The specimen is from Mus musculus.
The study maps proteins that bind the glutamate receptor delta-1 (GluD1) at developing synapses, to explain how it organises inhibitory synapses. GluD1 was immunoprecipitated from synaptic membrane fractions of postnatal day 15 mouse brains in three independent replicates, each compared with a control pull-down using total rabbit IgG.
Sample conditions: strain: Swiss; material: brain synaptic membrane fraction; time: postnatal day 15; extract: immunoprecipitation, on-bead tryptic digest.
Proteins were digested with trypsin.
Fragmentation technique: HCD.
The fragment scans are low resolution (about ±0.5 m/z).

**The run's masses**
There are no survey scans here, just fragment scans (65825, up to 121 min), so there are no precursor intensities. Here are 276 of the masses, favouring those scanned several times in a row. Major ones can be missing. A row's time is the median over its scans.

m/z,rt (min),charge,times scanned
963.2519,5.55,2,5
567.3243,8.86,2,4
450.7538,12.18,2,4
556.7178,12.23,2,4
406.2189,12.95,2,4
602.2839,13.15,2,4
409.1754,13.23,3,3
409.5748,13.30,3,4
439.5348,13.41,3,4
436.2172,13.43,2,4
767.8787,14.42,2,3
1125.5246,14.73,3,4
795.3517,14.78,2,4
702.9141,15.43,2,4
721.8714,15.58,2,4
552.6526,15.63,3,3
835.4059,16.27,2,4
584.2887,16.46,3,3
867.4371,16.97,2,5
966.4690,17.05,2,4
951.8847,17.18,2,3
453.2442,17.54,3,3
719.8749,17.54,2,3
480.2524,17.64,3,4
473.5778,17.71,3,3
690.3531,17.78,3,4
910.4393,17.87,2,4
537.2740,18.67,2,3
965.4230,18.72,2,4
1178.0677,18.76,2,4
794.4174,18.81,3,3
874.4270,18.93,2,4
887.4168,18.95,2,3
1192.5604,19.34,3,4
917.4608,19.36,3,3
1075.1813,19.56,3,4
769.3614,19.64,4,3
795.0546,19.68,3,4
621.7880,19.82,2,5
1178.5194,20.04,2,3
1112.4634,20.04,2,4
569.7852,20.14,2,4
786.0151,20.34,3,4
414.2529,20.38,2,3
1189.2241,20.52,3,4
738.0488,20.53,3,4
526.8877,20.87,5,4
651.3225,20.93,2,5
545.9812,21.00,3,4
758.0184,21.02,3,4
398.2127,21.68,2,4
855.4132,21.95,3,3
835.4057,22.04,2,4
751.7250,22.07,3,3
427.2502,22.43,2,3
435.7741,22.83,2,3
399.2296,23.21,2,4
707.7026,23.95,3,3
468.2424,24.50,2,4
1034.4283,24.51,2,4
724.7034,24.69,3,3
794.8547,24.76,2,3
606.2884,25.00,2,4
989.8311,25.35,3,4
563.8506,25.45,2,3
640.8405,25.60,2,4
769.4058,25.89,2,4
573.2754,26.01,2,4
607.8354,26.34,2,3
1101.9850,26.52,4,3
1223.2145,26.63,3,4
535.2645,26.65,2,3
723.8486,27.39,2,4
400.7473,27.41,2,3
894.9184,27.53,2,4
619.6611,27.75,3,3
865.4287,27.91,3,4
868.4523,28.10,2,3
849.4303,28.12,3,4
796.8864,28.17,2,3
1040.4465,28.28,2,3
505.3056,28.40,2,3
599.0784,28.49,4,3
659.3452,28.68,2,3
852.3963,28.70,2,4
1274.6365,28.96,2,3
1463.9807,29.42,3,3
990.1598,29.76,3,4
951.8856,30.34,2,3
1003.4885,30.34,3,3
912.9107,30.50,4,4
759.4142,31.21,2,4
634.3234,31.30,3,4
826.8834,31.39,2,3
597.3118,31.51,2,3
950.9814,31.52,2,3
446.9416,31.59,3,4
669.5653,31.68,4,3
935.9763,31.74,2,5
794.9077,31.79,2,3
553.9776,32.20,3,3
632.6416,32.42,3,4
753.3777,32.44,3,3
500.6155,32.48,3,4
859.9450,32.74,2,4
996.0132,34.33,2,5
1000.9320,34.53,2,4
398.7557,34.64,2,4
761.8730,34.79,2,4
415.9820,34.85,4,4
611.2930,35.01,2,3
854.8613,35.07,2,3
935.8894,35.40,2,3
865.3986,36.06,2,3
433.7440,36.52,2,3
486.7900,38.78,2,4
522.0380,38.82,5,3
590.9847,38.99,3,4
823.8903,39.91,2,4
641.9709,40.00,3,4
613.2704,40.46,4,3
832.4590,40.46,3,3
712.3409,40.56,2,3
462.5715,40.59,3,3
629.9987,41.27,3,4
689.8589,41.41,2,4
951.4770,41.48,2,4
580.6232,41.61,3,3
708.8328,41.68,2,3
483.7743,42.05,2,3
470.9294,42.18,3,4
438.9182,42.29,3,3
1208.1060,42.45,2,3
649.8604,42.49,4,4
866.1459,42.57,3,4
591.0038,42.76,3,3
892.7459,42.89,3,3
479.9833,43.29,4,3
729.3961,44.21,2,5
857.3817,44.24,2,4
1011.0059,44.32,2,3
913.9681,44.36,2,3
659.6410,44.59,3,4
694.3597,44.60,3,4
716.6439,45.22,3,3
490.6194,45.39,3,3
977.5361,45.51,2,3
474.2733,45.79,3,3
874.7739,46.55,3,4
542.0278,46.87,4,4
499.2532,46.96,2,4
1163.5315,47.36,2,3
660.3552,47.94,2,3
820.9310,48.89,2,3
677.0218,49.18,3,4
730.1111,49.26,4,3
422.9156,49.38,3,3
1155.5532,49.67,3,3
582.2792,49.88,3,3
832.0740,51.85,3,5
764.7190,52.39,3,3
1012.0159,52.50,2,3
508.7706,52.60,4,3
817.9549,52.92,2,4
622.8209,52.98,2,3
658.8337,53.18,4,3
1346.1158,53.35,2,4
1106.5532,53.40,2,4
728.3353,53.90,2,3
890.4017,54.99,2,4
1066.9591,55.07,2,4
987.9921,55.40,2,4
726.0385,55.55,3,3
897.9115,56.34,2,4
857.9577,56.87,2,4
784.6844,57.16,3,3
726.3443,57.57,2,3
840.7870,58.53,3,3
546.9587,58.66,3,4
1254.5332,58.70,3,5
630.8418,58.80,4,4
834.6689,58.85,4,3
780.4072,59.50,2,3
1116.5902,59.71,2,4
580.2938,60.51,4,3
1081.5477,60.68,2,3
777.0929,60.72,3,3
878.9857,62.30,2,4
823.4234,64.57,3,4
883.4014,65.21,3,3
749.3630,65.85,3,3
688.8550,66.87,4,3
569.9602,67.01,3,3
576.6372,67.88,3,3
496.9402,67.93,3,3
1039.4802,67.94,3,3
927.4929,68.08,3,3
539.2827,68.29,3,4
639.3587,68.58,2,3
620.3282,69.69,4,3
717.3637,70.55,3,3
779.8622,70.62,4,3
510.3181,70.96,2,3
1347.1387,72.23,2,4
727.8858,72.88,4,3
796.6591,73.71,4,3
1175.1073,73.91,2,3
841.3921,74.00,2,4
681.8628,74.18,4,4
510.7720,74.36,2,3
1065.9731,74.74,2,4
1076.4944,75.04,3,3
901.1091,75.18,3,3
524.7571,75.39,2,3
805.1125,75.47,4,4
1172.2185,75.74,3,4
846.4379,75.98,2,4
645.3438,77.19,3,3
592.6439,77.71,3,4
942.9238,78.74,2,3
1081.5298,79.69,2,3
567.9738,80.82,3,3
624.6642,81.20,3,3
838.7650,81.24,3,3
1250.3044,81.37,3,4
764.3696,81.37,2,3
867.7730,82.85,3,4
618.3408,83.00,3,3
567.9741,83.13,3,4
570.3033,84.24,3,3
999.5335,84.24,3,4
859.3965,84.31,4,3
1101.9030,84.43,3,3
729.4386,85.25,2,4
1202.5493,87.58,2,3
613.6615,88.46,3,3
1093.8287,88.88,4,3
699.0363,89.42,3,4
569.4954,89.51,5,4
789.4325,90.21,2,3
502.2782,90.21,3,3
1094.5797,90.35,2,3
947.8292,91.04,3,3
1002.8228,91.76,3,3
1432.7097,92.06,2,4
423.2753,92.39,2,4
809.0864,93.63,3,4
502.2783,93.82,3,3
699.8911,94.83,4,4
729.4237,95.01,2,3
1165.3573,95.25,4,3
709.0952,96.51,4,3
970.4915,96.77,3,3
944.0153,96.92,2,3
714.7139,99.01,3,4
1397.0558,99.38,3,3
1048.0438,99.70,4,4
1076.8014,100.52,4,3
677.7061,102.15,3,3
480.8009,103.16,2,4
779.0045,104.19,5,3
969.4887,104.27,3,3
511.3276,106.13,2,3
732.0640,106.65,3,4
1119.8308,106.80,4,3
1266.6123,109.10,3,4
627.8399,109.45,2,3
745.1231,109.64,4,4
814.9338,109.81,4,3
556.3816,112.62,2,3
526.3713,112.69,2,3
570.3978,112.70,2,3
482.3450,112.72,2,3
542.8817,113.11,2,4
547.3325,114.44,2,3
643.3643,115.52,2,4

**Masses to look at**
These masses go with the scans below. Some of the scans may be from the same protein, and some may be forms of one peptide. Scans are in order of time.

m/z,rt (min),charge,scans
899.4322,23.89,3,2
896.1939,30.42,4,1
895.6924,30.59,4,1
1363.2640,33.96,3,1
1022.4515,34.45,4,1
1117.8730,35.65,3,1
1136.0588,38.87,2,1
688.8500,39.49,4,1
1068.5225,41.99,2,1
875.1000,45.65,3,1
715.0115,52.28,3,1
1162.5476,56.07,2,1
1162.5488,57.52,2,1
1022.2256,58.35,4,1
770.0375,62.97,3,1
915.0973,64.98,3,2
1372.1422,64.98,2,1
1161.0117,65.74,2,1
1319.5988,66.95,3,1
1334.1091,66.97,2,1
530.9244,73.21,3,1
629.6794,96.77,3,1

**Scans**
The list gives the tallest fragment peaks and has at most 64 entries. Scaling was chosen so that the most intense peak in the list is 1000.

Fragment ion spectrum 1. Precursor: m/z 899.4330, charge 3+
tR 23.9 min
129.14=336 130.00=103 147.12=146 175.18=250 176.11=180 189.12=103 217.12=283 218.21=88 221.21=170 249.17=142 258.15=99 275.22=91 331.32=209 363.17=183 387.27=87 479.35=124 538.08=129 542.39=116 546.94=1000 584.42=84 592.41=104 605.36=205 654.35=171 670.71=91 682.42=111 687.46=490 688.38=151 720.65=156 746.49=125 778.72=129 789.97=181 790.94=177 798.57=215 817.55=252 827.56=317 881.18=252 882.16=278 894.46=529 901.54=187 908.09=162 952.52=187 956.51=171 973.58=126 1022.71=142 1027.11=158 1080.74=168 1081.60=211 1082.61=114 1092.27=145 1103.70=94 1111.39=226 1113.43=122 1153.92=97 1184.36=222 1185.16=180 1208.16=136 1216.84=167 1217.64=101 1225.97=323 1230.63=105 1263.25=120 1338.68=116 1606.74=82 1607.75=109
Candidates: {"SEIGEKQDTELQEKEAQVYQSEK": 0.99}
Identified fragments:
129.14: y1-H2O
827.56: y21^3+
217.12: b2
1184.36: y20^2+
1081.60: y9
605.36: y10^2+
952.52: y8
363.17: y3
654.35: y5
1027.11: y17^2+
147.12: y1
1338.68: y11
1082.61: y9 M+1
1230.63: b11
189.12: a2
258.15: y2-H2O
1103.70: b19^2+
387.27: b4

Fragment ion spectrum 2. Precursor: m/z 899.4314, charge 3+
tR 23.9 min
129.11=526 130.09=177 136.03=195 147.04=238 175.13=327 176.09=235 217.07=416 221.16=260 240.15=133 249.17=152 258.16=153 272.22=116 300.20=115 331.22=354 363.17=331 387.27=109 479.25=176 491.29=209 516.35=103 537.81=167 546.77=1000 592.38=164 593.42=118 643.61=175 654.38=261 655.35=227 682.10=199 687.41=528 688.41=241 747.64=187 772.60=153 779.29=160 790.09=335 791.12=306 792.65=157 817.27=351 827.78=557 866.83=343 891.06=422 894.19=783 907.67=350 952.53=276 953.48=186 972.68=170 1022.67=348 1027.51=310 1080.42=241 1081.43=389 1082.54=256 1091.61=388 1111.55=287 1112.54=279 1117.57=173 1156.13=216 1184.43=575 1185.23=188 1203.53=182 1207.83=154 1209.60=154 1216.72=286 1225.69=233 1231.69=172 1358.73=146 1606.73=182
The same precursor as scan 1 and at about the same time. The peaks in common include that scan's b4, y1, y3, y5, y8, y9, y20^2+ and y21^3+.
Candidates: {"SEIGEKQDTELQEKEAQVYQSEK": 0.99}
Identified fragments:
1184.43: y20^2+
827.78: y21^3+
129.11: y1-H2O
217.07: b2
1081.43: y9
790.09: y20^3+ or y13^2+
363.17: y3
952.53: y8
654.38: y5
1082.54: y9 M+1
147.04: y1
491.29: y4
136.03: immonium Y
953.48: y8 M+1
1117.57: b10
1231.69: y21-H2O^2+
972.68: b17^2+
1209.60: y10
258.16: y2-H2O
1358.73: b12
387.27: b4
516.35: b5

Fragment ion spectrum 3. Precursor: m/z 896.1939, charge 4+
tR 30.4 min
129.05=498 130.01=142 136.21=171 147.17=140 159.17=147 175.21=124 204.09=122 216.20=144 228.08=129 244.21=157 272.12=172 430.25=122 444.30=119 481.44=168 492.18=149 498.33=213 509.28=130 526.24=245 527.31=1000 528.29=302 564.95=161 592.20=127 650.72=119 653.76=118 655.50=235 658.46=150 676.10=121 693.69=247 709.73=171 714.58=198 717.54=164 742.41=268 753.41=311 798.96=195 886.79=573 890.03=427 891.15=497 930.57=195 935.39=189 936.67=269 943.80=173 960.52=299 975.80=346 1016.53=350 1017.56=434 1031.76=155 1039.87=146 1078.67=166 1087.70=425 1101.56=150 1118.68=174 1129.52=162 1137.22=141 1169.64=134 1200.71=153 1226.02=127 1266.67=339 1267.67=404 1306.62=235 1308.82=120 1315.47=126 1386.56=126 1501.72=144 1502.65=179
Candidates: {"ARLGEASDSELADADKASVASEVSTTSSTSKPPTGR as its M+3 isotope": 0.99}
Identified fragments:
527.31: y5 or b5
891.15: precursor-H2O^4+
1017.56: y10
1087.70: b22^2+
1016.53: b10
975.80: y20^2+ or b30^3+
742.41: y7
693.69: y21^3+ or b14^2+
655.50: y6
1306.62: y13
930.57: y9
1118.68: y11
1078.67: b22-H2O^2+
1129.52: b11
1200.71: b12
1101.56: y11-NH3 or a11
658.46: b13^2+
1039.87: y21^2+
1501.72: b15
1137.22: b23^2+
228.08: b2
1226.02: y25^2+
1386.56: b14
175.21: y1
430.25: y4
444.30: b9^2+
650.72: y20^3+
653.76: y13^2+ or b20^3+

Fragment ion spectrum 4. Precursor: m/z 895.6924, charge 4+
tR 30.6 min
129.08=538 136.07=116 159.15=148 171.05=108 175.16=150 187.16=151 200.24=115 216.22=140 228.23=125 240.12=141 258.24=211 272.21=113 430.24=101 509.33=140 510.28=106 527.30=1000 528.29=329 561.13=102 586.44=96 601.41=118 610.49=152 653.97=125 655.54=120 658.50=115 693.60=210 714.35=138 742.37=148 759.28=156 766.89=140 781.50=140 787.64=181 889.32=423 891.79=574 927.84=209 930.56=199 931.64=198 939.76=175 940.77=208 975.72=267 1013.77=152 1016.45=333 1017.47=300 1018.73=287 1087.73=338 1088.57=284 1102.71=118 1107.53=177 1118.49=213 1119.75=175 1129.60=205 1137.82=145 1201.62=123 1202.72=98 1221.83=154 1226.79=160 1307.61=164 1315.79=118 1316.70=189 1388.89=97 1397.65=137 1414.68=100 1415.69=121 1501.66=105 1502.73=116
Candidates: {"ARLGEASDSELADADKASVASEVSTTSSTSKPPTGR as its M+1 isotope": 0.99}
Identified fragments:
527.30: y5 or b5
1087.73: b22^2+
1016.45: b10
975.72: y20^2+ or b30^3+
1118.49: y11
693.60: y21^3+ or b14^2+
1129.60: b11
930.56: y9
610.49: y12^2+
175.16: y1
742.37: y7
228.23: b2
653.97: y13^2+
1201.62: y12-H2O
655.54: y6
1315.79: b13
1502.73: b15 M+1
658.50: b13^2+
1501.66: b15
430.24: y4
1202.72: y12-H2O M+1

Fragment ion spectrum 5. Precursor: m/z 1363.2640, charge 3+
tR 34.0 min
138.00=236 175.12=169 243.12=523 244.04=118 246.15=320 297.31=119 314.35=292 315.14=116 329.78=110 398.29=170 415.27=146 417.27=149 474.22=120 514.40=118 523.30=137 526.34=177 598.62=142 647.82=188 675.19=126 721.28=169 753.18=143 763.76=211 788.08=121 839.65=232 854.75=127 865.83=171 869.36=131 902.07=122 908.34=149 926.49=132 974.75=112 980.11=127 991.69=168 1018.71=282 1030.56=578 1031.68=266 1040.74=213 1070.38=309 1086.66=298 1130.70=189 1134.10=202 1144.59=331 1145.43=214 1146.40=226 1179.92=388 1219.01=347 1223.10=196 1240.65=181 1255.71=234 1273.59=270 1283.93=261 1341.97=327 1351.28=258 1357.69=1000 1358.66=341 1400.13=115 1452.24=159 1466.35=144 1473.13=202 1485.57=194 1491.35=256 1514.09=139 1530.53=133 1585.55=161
Candidates: {"NQATSASSEKDNDDDQSDKGTYTIELENPNSEEVEAR as its M+1 isotope": 0.70, "N[+0.9840]QATSASSEKDNDDDQSDKGTYTIELENPNSEEVEAR": 0.05, "NQATSASSEKDN[+0.9840]DDDQSDKGTYTIELENPNSEEVEAR": 0.05}
The 1 Da shift has two readings: isotope or deamidation.
Identified fragments (first sequence):
1030.56: y9
243.12: b2
1179.92: b22^2+
1144.59: y10
246.15: y2
1273.59: y11
1031.68: y9 M+1
1351.28: b25^2+
1145.43: y10 M+1
398.29: b4-NH3
175.12: y1
415.27: b4
474.22: y4

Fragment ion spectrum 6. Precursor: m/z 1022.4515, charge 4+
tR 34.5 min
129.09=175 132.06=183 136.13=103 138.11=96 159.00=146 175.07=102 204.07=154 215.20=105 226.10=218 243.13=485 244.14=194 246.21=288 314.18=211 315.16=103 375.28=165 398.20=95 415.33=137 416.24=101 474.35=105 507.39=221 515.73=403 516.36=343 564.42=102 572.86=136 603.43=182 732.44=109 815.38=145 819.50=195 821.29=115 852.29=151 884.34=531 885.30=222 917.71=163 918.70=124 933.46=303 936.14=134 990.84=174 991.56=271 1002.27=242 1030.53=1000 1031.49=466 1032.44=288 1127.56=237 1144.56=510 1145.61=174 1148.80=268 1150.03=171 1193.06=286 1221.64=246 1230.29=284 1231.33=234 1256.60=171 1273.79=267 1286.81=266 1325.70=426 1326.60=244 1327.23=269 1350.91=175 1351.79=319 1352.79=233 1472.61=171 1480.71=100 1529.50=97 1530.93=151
Candidates: {"NQATSASSEKDNDDDQSDKGTYTIELENPNSEEVEAR": 0.99}
Identified fragments:
1030.53: y9
1144.56: y10
243.13: b2
1031.49: y9 M+1
515.73: y9^2+
933.46: y8
246.21: y2
1230.29: b23^2+
1286.81: b24^2+
1127.56: y10-NH3
226.10: b2-NH3
314.18: b3
819.50: y7
603.43: y5
1145.61: y10 M+1
1256.60: y11-NH3
1472.61: b27^2+
375.28: y3
415.33: b4
572.86: y10^2+
732.44: y6
474.35: y4
215.20: a2
136.13: immonium Y
175.07: y1
1529.50: b28^2+
398.20: b4-NH3

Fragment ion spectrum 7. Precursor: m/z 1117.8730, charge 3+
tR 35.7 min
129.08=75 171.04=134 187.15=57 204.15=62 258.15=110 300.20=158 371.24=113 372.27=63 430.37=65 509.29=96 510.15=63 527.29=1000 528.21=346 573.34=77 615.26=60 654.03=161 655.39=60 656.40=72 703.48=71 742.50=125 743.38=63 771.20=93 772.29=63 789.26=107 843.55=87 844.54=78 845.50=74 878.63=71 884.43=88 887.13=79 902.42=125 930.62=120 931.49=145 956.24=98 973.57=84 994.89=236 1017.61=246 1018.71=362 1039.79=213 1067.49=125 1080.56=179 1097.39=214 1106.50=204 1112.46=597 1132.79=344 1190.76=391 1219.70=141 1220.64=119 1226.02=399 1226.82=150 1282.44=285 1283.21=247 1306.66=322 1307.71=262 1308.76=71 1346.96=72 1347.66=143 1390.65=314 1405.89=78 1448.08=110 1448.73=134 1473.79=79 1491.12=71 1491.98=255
Candidates: {"LGEASDSELADADKASVASEVSTTSSTSKPPTGR": 0.99}
Identified fragments:
527.29: y5
1226.02: y25^2+
528.21: y5 M+1
1132.79: y23^2+
1306.66: y13
1390.65: y28^2+
1282.44: y26^2+
1307.71: y13 M+1
1017.61: y10
994.89: y30^3+
1097.39: y22^2+
1039.79: y21^2+
1080.56: y33^3+
654.03: y13^2+
300.20: b3
1219.70: y12
171.04: b2
902.42: b9
742.50: y7
1067.49: b22^2+
930.62: y9
1220.64: y12 M+1
371.24: b4
1448.08: y29^2+
789.26: b8
509.29: y5-H2O or y10^2+
884.43: b9-H2O
843.55: y8
973.57: b10
1473.79: b15
1405.89: y14
573.34: b6
1346.96: y27^2+
1491.12: y30^2+
703.48: y14^2+
430.37: y4
743.38: y7 M+1
655.39: y6

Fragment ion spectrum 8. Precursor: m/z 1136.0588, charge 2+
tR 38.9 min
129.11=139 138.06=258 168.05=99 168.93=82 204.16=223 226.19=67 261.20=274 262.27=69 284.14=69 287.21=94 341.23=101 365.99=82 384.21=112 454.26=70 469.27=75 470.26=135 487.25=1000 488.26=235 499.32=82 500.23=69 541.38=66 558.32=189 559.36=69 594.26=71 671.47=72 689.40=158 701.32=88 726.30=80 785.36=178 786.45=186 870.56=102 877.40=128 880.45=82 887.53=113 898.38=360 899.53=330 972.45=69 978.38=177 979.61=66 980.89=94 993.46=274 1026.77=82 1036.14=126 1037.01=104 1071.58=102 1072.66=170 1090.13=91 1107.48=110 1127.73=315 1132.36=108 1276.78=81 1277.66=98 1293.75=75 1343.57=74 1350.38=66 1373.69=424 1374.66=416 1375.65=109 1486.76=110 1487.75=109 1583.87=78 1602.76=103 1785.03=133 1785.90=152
Candidates: {"KASPGTQDLPGIQTGMMAPENK": 0.99}
Identified fragments:
487.25: y4
1373.69: y13
1374.66: y13 M+1
898.38: b9
261.20: y2
993.46: y19^2+
488.26: y4 M+1
558.32: y5
785.36: b8
978.38: y9
689.40: y6
129.11: y1-H2O
470.26: y4-NH3
877.40: y8
384.21: b4
1486.76: y14
1487.75: y14 M+1
870.56: a9
287.21: b3
880.45: b9-H2O
1276.78: y12 or b13-NH3
1583.87: y15-H2O
469.27: y4-H2O
1293.75: b13
671.47: y6-H2O
559.36: y5 M+1
541.38: y5-NH3

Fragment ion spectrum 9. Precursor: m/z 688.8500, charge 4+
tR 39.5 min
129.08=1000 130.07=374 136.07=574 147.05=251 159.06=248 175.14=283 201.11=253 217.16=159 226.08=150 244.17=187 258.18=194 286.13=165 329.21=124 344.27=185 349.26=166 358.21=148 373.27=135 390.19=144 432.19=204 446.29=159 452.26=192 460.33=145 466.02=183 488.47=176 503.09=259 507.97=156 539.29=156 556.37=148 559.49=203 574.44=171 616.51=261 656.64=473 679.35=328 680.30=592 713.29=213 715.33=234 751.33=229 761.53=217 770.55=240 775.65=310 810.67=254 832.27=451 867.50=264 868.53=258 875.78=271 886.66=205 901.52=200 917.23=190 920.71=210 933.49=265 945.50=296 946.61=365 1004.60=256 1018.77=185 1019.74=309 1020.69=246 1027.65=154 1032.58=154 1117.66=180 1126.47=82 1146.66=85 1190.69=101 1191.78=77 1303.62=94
Candidates: {"KMIDKVFGVDDNQDYNRPIINEK as its M+1 isotope": 0.95}
Identified fragments:
129.08: y1-H2O
136.07: immonium Y
945.50: y16^2+
867.50: y14^2+
616.51: y5 or b5
503.09: y4
147.05: y1
715.33: b6
713.29: y6
901.52: b8-H2O
258.18: y2-H2O
917.23: y15^2+
1018.77: b9 or y17^2+
488.47: b4
358.21: b6^2+
460.33: b8^2+ or a4
390.19: y3
373.27: b3
1146.66: y9

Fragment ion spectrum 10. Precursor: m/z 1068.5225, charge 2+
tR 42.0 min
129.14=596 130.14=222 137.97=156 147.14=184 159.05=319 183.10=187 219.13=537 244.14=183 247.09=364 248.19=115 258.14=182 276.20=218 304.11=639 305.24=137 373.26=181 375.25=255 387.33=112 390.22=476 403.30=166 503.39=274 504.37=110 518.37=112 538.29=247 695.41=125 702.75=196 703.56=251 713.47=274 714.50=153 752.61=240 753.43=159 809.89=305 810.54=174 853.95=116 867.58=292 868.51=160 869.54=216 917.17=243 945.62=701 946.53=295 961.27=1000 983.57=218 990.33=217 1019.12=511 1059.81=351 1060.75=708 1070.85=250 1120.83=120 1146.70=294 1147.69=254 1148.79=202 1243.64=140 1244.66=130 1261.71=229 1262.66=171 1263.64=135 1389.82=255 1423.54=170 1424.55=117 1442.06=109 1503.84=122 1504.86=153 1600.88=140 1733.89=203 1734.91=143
Candidates: {"VFGVDDNQDYNRPIINEK": 0.99}
Identified fragments:
945.62: y16^2+
304.11: b3
129.14: y1-H2O
219.13: a2
1019.12: y17^2+
390.22: y3
247.09: b2
1059.81: precursor-H2O^2+
809.89: y13^2+
1146.70: y9
867.58: y14^2+
503.39: y4
713.47: y6
375.25: a4
1389.82: y11
1147.69: y9 M+1
917.17: y15^2+
752.61: y12^2+
1261.71: y10
983.57: y8
276.20: y2 or a3
990.33: b9
869.54: y7
1733.89: y14
147.14: y1
258.14: y2-H2O
373.26: y3-NH3
1262.66: y10 M+1
1423.54: b12
403.30: b4
714.50: y6 M+1
1734.91: y14 M+1
1243.64: y10-H2O
1600.88: y13-H2O
1244.66: y10-H2O M+1
695.41: y6-H2O or y11^2+
1503.84: y12
1424.55: b12 M+1
518.37: b5
504.37: y4 M+1

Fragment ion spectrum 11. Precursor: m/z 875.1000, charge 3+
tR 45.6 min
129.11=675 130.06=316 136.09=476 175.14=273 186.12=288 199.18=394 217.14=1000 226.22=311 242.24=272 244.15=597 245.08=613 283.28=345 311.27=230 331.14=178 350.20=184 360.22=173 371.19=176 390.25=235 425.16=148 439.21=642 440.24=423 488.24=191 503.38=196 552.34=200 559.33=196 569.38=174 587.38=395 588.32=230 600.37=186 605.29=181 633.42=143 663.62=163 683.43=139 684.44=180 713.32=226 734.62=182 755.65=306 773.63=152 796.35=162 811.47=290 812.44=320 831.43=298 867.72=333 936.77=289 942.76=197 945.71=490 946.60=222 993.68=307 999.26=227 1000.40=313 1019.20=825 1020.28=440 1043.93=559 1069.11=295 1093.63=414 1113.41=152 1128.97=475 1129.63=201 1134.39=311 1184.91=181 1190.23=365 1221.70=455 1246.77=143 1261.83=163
Relative to scan 10, the neutral mass is about 487.25 Da heavier. The peaks in common include that scan's y3, y4, y6, y10, y14^2+, y16^2+ and y17^2+.
Candidates: {"MIDKVFGVDDNQDYNRPIINEK": 0.99}
Identified fragments:
217.14: a2
1019.20: y17^2+
129.11: y1-H2O
245.08: b2
945.71: y16^2+
136.09: immonium Y
587.38: b5
1190.23: y20^2+
867.72: y14^2+
755.65: y19^3+
831.43: y21^3+
390.25: y3
713.32: y6
1129.63: y9-NH3
559.33: a5
503.38: y4
488.24: b4
569.38: b5-H2O
360.22: b3
1261.83: y10
1246.77: y21^2+

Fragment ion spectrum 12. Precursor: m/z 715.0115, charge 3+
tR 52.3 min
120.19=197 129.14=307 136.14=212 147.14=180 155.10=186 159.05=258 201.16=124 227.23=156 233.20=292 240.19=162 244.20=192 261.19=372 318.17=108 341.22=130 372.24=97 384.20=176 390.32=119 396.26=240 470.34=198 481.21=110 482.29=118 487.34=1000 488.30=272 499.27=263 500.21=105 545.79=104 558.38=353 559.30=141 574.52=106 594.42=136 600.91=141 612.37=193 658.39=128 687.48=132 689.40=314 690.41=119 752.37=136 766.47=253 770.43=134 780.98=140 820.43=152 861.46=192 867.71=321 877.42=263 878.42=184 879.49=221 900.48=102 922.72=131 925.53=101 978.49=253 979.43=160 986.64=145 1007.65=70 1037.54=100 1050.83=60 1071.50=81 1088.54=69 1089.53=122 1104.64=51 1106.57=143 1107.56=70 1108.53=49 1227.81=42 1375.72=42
Against scan 8, this peptide measures about 128.09 Da lighter. Recurring here: scan 8's y2, y4, y5, y6, y8 and y9. Shifted by that mass: scan 8's b3 to 159.05 (b2 here), b9 to 770.43 (b8 here).
Candidates: {"ASPGTQDLPGIQTGMMAPENK": 0.99}
Identified fragments:
487.34: y4
261.19: y2
558.38: y5
689.40: y6
129.14: y1-H2O
488.30: y4 M+1
877.42: y8
159.05: b2
978.49: y9
396.26: b5-H2O
244.20: y2-NH3 or y4^2+
878.42: y8 M+1
147.14: y1
979.43: y9 M+1
820.43: y7
1106.57: y10
559.30: y5 M+1
752.37: b8-H2O
770.43: b8
687.48: y13^2+
1089.53: y10-NH3
390.32: y3
690.41: y6 M+1
574.52: b12-H2O^2+
1037.54: b11
372.24: y3-H2O
1107.56: y10 M+1
1088.54: y10-H2O

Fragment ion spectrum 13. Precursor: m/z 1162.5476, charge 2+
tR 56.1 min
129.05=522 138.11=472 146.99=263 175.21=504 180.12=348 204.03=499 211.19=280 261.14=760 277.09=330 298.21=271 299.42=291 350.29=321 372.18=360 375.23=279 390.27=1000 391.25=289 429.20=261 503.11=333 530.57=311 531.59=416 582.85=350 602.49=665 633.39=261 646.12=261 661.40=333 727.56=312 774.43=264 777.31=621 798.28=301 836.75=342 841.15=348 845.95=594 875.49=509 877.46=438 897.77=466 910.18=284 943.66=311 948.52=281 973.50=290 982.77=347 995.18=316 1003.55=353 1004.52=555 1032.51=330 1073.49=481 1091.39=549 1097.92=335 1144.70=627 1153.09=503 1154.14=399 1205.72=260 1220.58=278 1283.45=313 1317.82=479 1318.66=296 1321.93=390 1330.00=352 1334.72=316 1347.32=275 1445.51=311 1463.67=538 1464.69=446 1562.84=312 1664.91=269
Candidates: {"LM[+15.9949]ELSATVENETDTGDAGVSLR": 0.99}
Identified fragments:
390.27: b3
261.14: b2
602.49: y6
1463.67: y14
875.49: y9
175.21: y1
1153.09: precursor-H2O^2+
1464.69: y14 M+1
372.18: b3-H2O
661.40: b6
1032.51: y20^2+
1334.72: y13
1562.84: y15
973.50: y10-NH3 or b9-NH3
391.25: b3 M+1
375.23: y3
1220.58: y12
774.43: y8
633.39: a6
1205.72: a11

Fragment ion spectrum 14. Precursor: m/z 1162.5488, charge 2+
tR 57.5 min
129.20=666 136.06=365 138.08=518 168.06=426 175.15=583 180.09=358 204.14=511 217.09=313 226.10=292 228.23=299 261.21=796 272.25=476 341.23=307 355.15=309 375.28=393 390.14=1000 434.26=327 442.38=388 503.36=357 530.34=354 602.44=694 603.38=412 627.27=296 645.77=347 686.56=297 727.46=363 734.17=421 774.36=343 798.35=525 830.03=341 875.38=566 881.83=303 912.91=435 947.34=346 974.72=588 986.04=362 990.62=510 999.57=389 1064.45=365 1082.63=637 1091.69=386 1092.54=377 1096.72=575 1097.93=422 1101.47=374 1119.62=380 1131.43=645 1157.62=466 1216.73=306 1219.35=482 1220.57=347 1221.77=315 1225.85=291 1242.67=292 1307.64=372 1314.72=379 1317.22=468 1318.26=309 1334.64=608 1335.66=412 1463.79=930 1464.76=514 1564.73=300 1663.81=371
The same precursor as scan 13. Recurring here: that scan's b3, y1, y3, y6, y8, y9, y13 and y14.
Candidates: {"LM[+15.9949]ELSATVENETDTGDAGVSLR": 0.99}
Identified fragments:
390.14: b3
1463.79: y14
261.21: b2
602.44: y6
1334.64: y13
175.15: y1
875.38: y9
1464.76: y14 M+1
990.62: y10 or b9
1335.66: y13 M+1
375.28: y3
1091.69: y11
1663.81: y16
503.36: b4
774.36: y8

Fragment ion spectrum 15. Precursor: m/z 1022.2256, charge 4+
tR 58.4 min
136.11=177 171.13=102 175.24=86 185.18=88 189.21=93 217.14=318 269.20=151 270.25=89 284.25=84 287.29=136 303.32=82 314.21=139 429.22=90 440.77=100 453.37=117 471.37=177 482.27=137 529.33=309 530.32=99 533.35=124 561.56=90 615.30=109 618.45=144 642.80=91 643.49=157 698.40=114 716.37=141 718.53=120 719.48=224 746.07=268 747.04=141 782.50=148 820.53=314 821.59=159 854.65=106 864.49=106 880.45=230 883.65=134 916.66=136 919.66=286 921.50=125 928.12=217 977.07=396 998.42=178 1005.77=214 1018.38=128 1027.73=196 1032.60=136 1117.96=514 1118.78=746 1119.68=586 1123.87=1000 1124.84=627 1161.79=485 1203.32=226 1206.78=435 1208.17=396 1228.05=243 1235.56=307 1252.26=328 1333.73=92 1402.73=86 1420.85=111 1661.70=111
Candidates: {"TDEGPDTPSYNRDNSISPESDVDTASTISLVTGETERK as its M+2 isotope": 0.80}
Identified fragments:
1123.87: y31^3+
1119.68: y10
1161.79: y22^2+
217.14: b2
820.53: y7
919.66: y8
746.07: y21^3+
1228.05: y34^3+
719.48: y6
136.11: immonium Y
821.59: y7 M+1
716.37: b7
482.27: b5-H2O
1032.60: y9
533.35: y4
698.40: b7-H2O
1420.85: y13
615.30: b6
854.65: y16^2+
189.21: a2
1333.73: b12 or y12
303.32: y2

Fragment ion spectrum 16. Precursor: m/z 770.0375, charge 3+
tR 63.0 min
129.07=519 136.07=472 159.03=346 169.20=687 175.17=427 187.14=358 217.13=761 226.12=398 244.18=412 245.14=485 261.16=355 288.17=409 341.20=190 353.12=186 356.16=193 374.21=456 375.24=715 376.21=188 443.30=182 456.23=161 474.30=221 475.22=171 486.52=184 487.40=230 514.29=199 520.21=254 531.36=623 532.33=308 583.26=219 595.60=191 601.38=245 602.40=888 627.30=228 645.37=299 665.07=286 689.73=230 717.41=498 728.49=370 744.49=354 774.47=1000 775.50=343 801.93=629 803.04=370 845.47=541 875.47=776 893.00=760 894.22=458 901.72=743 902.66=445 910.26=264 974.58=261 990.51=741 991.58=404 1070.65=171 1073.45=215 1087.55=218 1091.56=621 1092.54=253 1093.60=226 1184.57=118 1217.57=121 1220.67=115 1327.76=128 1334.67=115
Compared with scan 13, this peptide measures about 15.99 Da lighter. The peaks in common include that scan's y1, y3, y6, y8, y9, y12 and y13. Moved by the same mass: that scan's b2 to 245.14, b3 to 374.21, b6 to 645.37.
Candidates: {"LMELSATVENETDTGDAGVSLR": 0.99}
Identified fragments:
774.47: y8
602.40: y6
875.47: y9
217.13: a2
990.51: y10
375.24: y3
531.36: y5
1091.56: y11
845.47: b8
717.41: y7
245.14: b2
374.21: b3
175.17: y1
288.17: y2
991.58: y10 M+1
775.50: y8 M+1
645.37: b6
974.58: b9
1092.54: y11 M+1
487.40: b4
627.30: b6-H2O
474.30: y4
514.29: y5-NH3
356.16: b3-H2O
376.21: y3 M+1
456.23: y4-H2O
1217.57: b11
1334.67: y13
1220.67: y12

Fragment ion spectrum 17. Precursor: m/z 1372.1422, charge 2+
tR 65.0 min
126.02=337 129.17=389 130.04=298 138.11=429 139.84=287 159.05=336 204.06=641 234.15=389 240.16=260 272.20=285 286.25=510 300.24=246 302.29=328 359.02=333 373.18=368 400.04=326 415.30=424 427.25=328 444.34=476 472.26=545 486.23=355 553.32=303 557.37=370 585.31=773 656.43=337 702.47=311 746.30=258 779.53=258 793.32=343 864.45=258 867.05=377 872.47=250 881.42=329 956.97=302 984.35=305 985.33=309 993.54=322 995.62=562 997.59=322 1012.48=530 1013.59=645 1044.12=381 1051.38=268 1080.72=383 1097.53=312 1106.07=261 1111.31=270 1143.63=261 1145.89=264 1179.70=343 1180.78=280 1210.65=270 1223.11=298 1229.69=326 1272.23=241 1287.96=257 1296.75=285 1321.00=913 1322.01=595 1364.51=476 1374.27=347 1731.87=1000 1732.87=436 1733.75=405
Candidates: {"VADWLAQNNPPQMVWERTEEDSK": 0.90}
Identified fragments:
1731.87: y14
585.31: b5
472.26: b4
1012.48: b9
286.25: b3
1732.87: y14 M+1
234.15: y2
129.17: y1-H2O
557.37: a5
1179.70: y9
656.43: b6
159.05: immonium W
881.42: b8-NH3
1229.69: y20^2+
993.54: y8
1180.78: y9 M+1
864.45: y7

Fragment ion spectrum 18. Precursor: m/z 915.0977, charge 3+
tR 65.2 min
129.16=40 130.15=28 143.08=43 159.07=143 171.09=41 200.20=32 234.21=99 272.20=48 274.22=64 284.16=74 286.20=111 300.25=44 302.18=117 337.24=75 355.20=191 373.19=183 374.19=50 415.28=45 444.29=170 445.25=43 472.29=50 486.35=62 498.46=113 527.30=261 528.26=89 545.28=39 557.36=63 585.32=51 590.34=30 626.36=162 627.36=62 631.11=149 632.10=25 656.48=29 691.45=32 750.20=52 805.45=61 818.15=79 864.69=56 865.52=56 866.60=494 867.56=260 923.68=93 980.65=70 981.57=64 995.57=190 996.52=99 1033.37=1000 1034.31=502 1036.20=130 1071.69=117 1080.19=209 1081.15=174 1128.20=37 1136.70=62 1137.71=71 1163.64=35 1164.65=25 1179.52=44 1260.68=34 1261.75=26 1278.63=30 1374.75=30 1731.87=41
The same neutral mass as scan 17, at another charge and at about the same time. The peaks in common include that scan's b3, b4, b5, b6, y2, y9 and y14.
Candidates: {"VADWLAQNNPPQMVWERTEEDSK": 0.99}
Identified fragments:
866.60: y14^2+
1080.19: y18^2+
995.57: b9-NH3
444.29: a4
159.07: immonium W
286.20: b3
234.21: y2
996.52: b9-NH3 M+1
923.68: y15^2+
818.15: y13^2+
980.65: y16^2+
557.36: a5
1136.70: y19^2+
585.32: b5
472.29: b4
1179.52: y9
143.08: a2
171.09: b2
1731.87: y14
129.16: y1-H2O
1260.68: y10-H2O
1278.63: y10
656.48: b6
1261.75: y10-H2O M+1

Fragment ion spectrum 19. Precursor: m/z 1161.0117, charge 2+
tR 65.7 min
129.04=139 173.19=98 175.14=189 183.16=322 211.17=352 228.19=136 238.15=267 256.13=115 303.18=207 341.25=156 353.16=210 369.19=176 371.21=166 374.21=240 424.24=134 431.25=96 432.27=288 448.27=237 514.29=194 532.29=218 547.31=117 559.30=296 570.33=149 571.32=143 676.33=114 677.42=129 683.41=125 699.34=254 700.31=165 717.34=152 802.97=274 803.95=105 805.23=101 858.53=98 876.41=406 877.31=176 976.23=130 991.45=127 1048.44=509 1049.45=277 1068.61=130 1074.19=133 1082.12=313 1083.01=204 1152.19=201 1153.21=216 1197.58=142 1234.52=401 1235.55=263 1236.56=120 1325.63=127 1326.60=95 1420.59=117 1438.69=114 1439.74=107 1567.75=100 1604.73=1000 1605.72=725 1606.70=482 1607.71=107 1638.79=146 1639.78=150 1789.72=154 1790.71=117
Candidates: {"GTPLYGQPSWWGDAEEDEQR": 0.99}
Identified fragments:
1604.73: y13
1605.72: y13 M+1
1048.44: y9
876.41: y7
1234.52: y10
1082.12: y18^2+
432.27: y3
1049.45: y9 M+1
802.97: y13^2+
238.15: b3-H2O
1235.55: y10 M+1
699.34: b7-H2O
532.29: b5
303.18: y2
1152.19: precursor-H2O^2+
514.29: b5-H2O
175.14: y1
369.19: b4
877.31: y7 M+1
341.25: a4
1789.72: y15
717.34: b7
228.19: a3
991.45: y8
1420.59: y11
1790.71: y15 M+1
547.31: y4
256.13: b3
676.33: y5
805.23: y6

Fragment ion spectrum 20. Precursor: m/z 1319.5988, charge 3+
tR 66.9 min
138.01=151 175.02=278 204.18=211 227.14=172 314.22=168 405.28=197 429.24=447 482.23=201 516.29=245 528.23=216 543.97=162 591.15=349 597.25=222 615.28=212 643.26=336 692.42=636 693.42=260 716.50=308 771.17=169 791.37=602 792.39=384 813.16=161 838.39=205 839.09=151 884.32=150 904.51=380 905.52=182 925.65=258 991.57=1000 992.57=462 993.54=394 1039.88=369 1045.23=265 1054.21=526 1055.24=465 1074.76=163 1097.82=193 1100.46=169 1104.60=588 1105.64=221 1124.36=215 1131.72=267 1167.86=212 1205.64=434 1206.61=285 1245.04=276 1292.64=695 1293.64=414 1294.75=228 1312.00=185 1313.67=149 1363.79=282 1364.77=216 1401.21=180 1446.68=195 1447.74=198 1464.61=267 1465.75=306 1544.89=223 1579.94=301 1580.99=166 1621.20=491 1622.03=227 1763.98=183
Candidates: {"TDEGPDTPSYNRDNSISPESDVDTASTISLVTGETER as its M+1 isotope": 0.80, "TDEGPDTPSYNRDN[+0.9840]SISPESDVDTASTISLVTGETER": 0.10, "TDEGPDTPSYN[+0.9840]RDNSISPESDVDTASTISLVTGETER": 0.10}
The 1 Da shift has two readings: isotope or deamidation.
Identified fragments (first sequence):
991.57: y9
1292.64: y12
692.42: y6
791.37: y7
1104.60: y10
1054.21: y20^2+
1621.20: y30^2+
992.57: y9 M+1
1205.64: y11
1293.64: y12 M+1
792.39: y7 M+1
904.51: y8
591.15: y5
716.50: b7
1579.94: y15
1206.61: y11 M+1
1363.79: y13
175.02: y1
1464.61: y14
693.42: y6 M+1
925.65: b17^2+
516.29: y4-H2O
597.25: b6-H2O
1105.64: y10 M+1
1364.77: y13 M+1
615.28: b6
482.23: b5-H2O
405.28: y3
1446.68: y14-H2O
1097.82: y21^2+
1312.00: y25^2+
905.52: y8 M+1
1580.99: y15 M+1
813.16: b8
1313.67: precursor-H2O^3+

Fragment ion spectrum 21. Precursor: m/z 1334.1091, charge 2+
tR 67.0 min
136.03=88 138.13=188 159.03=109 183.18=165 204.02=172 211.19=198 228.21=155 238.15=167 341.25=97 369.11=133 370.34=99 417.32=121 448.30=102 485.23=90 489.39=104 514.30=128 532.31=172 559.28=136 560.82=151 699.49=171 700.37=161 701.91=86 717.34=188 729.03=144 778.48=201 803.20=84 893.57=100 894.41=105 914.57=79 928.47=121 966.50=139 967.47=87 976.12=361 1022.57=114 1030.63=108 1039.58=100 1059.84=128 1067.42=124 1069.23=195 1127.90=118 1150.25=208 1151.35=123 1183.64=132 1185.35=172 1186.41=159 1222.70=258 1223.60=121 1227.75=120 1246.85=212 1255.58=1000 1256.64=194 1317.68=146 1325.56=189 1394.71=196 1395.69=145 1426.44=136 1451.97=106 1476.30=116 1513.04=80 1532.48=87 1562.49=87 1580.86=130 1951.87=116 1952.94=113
Compared with scan 19, the neutral mass is about 346.19 Da heavier. The peaks in common include that scan's b4, b5 and b7. Shifted by that mass: that scan's y3 to 778.48 (y6 here), y4 to 893.57 (y7 here), y5 to 1022.57 (y8 here), y7 to 1222.70 (y10 here), y9 to 1394.71 (y12 here).
Candidates: {"GTPLYGQPSWWGDAEEDEQRAFK": 0.99}
Identified fragments:
976.12: y16^2+
1222.70: y10
1150.25: y19^2+
778.48: y6
1394.71: y12
717.34: b7
532.31: b5
699.49: b7-H2O
238.15: b3-H2O
228.21: a3
1395.69: y12 M+1
369.11: b4
1580.86: y13
514.30: b5-H2O
1223.60: y10 M+1
1022.57: y8
893.57: y7
341.25: a4
136.03: immonium Y

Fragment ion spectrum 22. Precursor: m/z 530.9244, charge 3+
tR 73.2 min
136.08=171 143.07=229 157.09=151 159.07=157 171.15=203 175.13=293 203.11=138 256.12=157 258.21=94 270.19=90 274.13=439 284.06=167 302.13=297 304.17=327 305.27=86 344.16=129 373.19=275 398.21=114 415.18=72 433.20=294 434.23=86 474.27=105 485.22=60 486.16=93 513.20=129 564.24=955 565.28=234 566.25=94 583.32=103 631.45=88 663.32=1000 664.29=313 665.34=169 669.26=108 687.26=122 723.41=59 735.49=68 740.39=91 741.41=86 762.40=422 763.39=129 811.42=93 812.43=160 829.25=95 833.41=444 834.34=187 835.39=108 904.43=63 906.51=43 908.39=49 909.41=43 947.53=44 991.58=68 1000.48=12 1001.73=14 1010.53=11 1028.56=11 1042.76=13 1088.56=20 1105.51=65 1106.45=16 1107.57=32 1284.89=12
Candidates: {"DWALNSAAVVMEER": 0.99}
Identified fragments:
663.32: y5
564.24: y4
833.41: y7
274.13: a2
762.40: y6
304.17: y2
664.29: y5 M+1
302.13: b2
433.20: y3
175.13: y1
373.19: b3
565.28: y4 M+1
834.34: y7 M+1
284.06: b2-H2O
159.07: immonium W
157.09: y1-H2O
763.39: y6 M+1
344.16: b6^2+
687.26: b6
669.26: b6-H2O
583.32: b5-NH3
829.25: b8
811.42: b8-H2O
486.16: b4
740.39: b7-H2O
434.23: y3 M+1
991.58: y9
1105.51: y10
904.43: y8
1088.56: y10-NH3
1106.45: y10 M+1
1010.53: b10-NH3

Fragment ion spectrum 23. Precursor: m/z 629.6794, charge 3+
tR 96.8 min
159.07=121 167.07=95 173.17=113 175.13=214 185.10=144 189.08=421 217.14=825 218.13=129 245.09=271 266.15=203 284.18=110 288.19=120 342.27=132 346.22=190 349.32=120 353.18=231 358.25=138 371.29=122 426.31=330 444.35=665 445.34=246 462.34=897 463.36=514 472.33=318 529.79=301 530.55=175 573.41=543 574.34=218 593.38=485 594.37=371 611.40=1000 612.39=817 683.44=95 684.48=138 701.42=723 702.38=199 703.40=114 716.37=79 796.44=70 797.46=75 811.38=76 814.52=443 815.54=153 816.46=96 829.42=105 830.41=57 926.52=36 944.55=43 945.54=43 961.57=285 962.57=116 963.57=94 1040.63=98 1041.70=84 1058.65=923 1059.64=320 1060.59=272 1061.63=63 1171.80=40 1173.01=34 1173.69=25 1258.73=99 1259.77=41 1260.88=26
Candidates: {"SEEPSVSLPFLQTALLR": 0.99}
Identified fragments:
1058.65: y9
217.14: b2
701.42: y6
573.41: y5
814.52: y7
189.08: a2
1059.64: y9 M+1
472.33: y4
529.79: y9^2+
961.57: y8
574.34: y5 M+1
175.13: y1
702.38: y6 M+1
346.22: b3
815.54: y7 M+1
684.48: y6-NH3
288.19: y2
962.57: y8 M+1
829.42: b8
1258.73: y11
1040.63: y9-H2O
683.44: y6-H2O
716.37: b7
811.38: b8-H2O
797.46: y7-NH3
796.44: y7-H2O
830.41: b8 M+1
944.55: y8-NH3
1259.77: y11 M+1
1171.80: y10
926.52: b9

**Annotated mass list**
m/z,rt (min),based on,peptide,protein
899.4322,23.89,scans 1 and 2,SEIGEKQDTELQEKEAQVYQSEK,Cep170
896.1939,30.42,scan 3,ARLGEASDSELADADKASVASEVSTTSSTSKPPTGR as its M+3 isotope,Cep170
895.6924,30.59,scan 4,ARLGEASDSELADADKASVASEVSTTSSTSKPPTGR as its M+1 isotope,Cep170
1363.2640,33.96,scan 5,NQATSASSEKDNDDDQSDKGTYTIELENPNSEEVEAR as its M+1 isotope (uncertain),Cep170
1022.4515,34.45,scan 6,NQATSASSEKDNDDDQSDKGTYTIELENPNSEEVEAR,Cep170
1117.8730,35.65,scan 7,LGEASDSELADADKASVASEVSTTSSTSKPPTGR,Cep170
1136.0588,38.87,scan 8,KASPGTQDLPGIQTGMMAPENK,Cep170
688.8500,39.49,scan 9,KMIDKVFGVDDNQDYNRPIINEK as its M+1 isotope,Cep170
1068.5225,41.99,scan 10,VFGVDDNQDYNRPIINEK,Cep170
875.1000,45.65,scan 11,MIDKVFGVDDNQDYNRPIINEK,Cep170
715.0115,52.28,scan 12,ASPGTQDLPGIQTGMMAPENK,Cep170
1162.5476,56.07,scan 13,LM[+15.9949]ELSATVENETDTGDAGVSLR,Cep170
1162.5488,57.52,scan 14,LM[+15.9949]ELSATVENETDTGDAGVSLR,Cep170
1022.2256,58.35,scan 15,TDEGPDTPSYNRDNSISPESDVDTASTISLVTGETERK as its M+2 isotope (uncertain),"Cep170, if the peptide is right"
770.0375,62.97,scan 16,LMELSATVENETDTGDAGVSLR,Cep170
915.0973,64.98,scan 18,VADWLAQNNPPQMVWERTEEDSK,Cep170
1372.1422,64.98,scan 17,VADWLAQNNPPQMVWERTEEDSK,Cep170
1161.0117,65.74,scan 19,GTPLYGQPSWWGDAEEDEQR,Cep170
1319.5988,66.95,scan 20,TDEGPDTPSYNRDNSISPESDVDTASTISLVTGETER as its M+1 isotope (uncertain),Cep170
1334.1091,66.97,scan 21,GTPLYGQPSWWGDAEEDEQRAFK,Cep170
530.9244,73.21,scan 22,DWALNSAAVVMEER,Cep170
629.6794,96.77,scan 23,SEEPSVSLPFLQTALLR,Cep170

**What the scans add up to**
- Scans 1, 2, 3, 4, 5, 6, 7, 8, 9, 10, 11, 12, 13, 14, 16, 17, 18, 19, 20, 21, 22 and 23: 16 peptides of Centrosomal protein of 170 kDa (Cep170, Q6A065). These scans cover residues 172-194, 310-354, 443-459, 478-537, 544-557, 600-621, 662-684, 906-942 and 1096-1131 of its 1588 residues. Scan 15 may belong here too.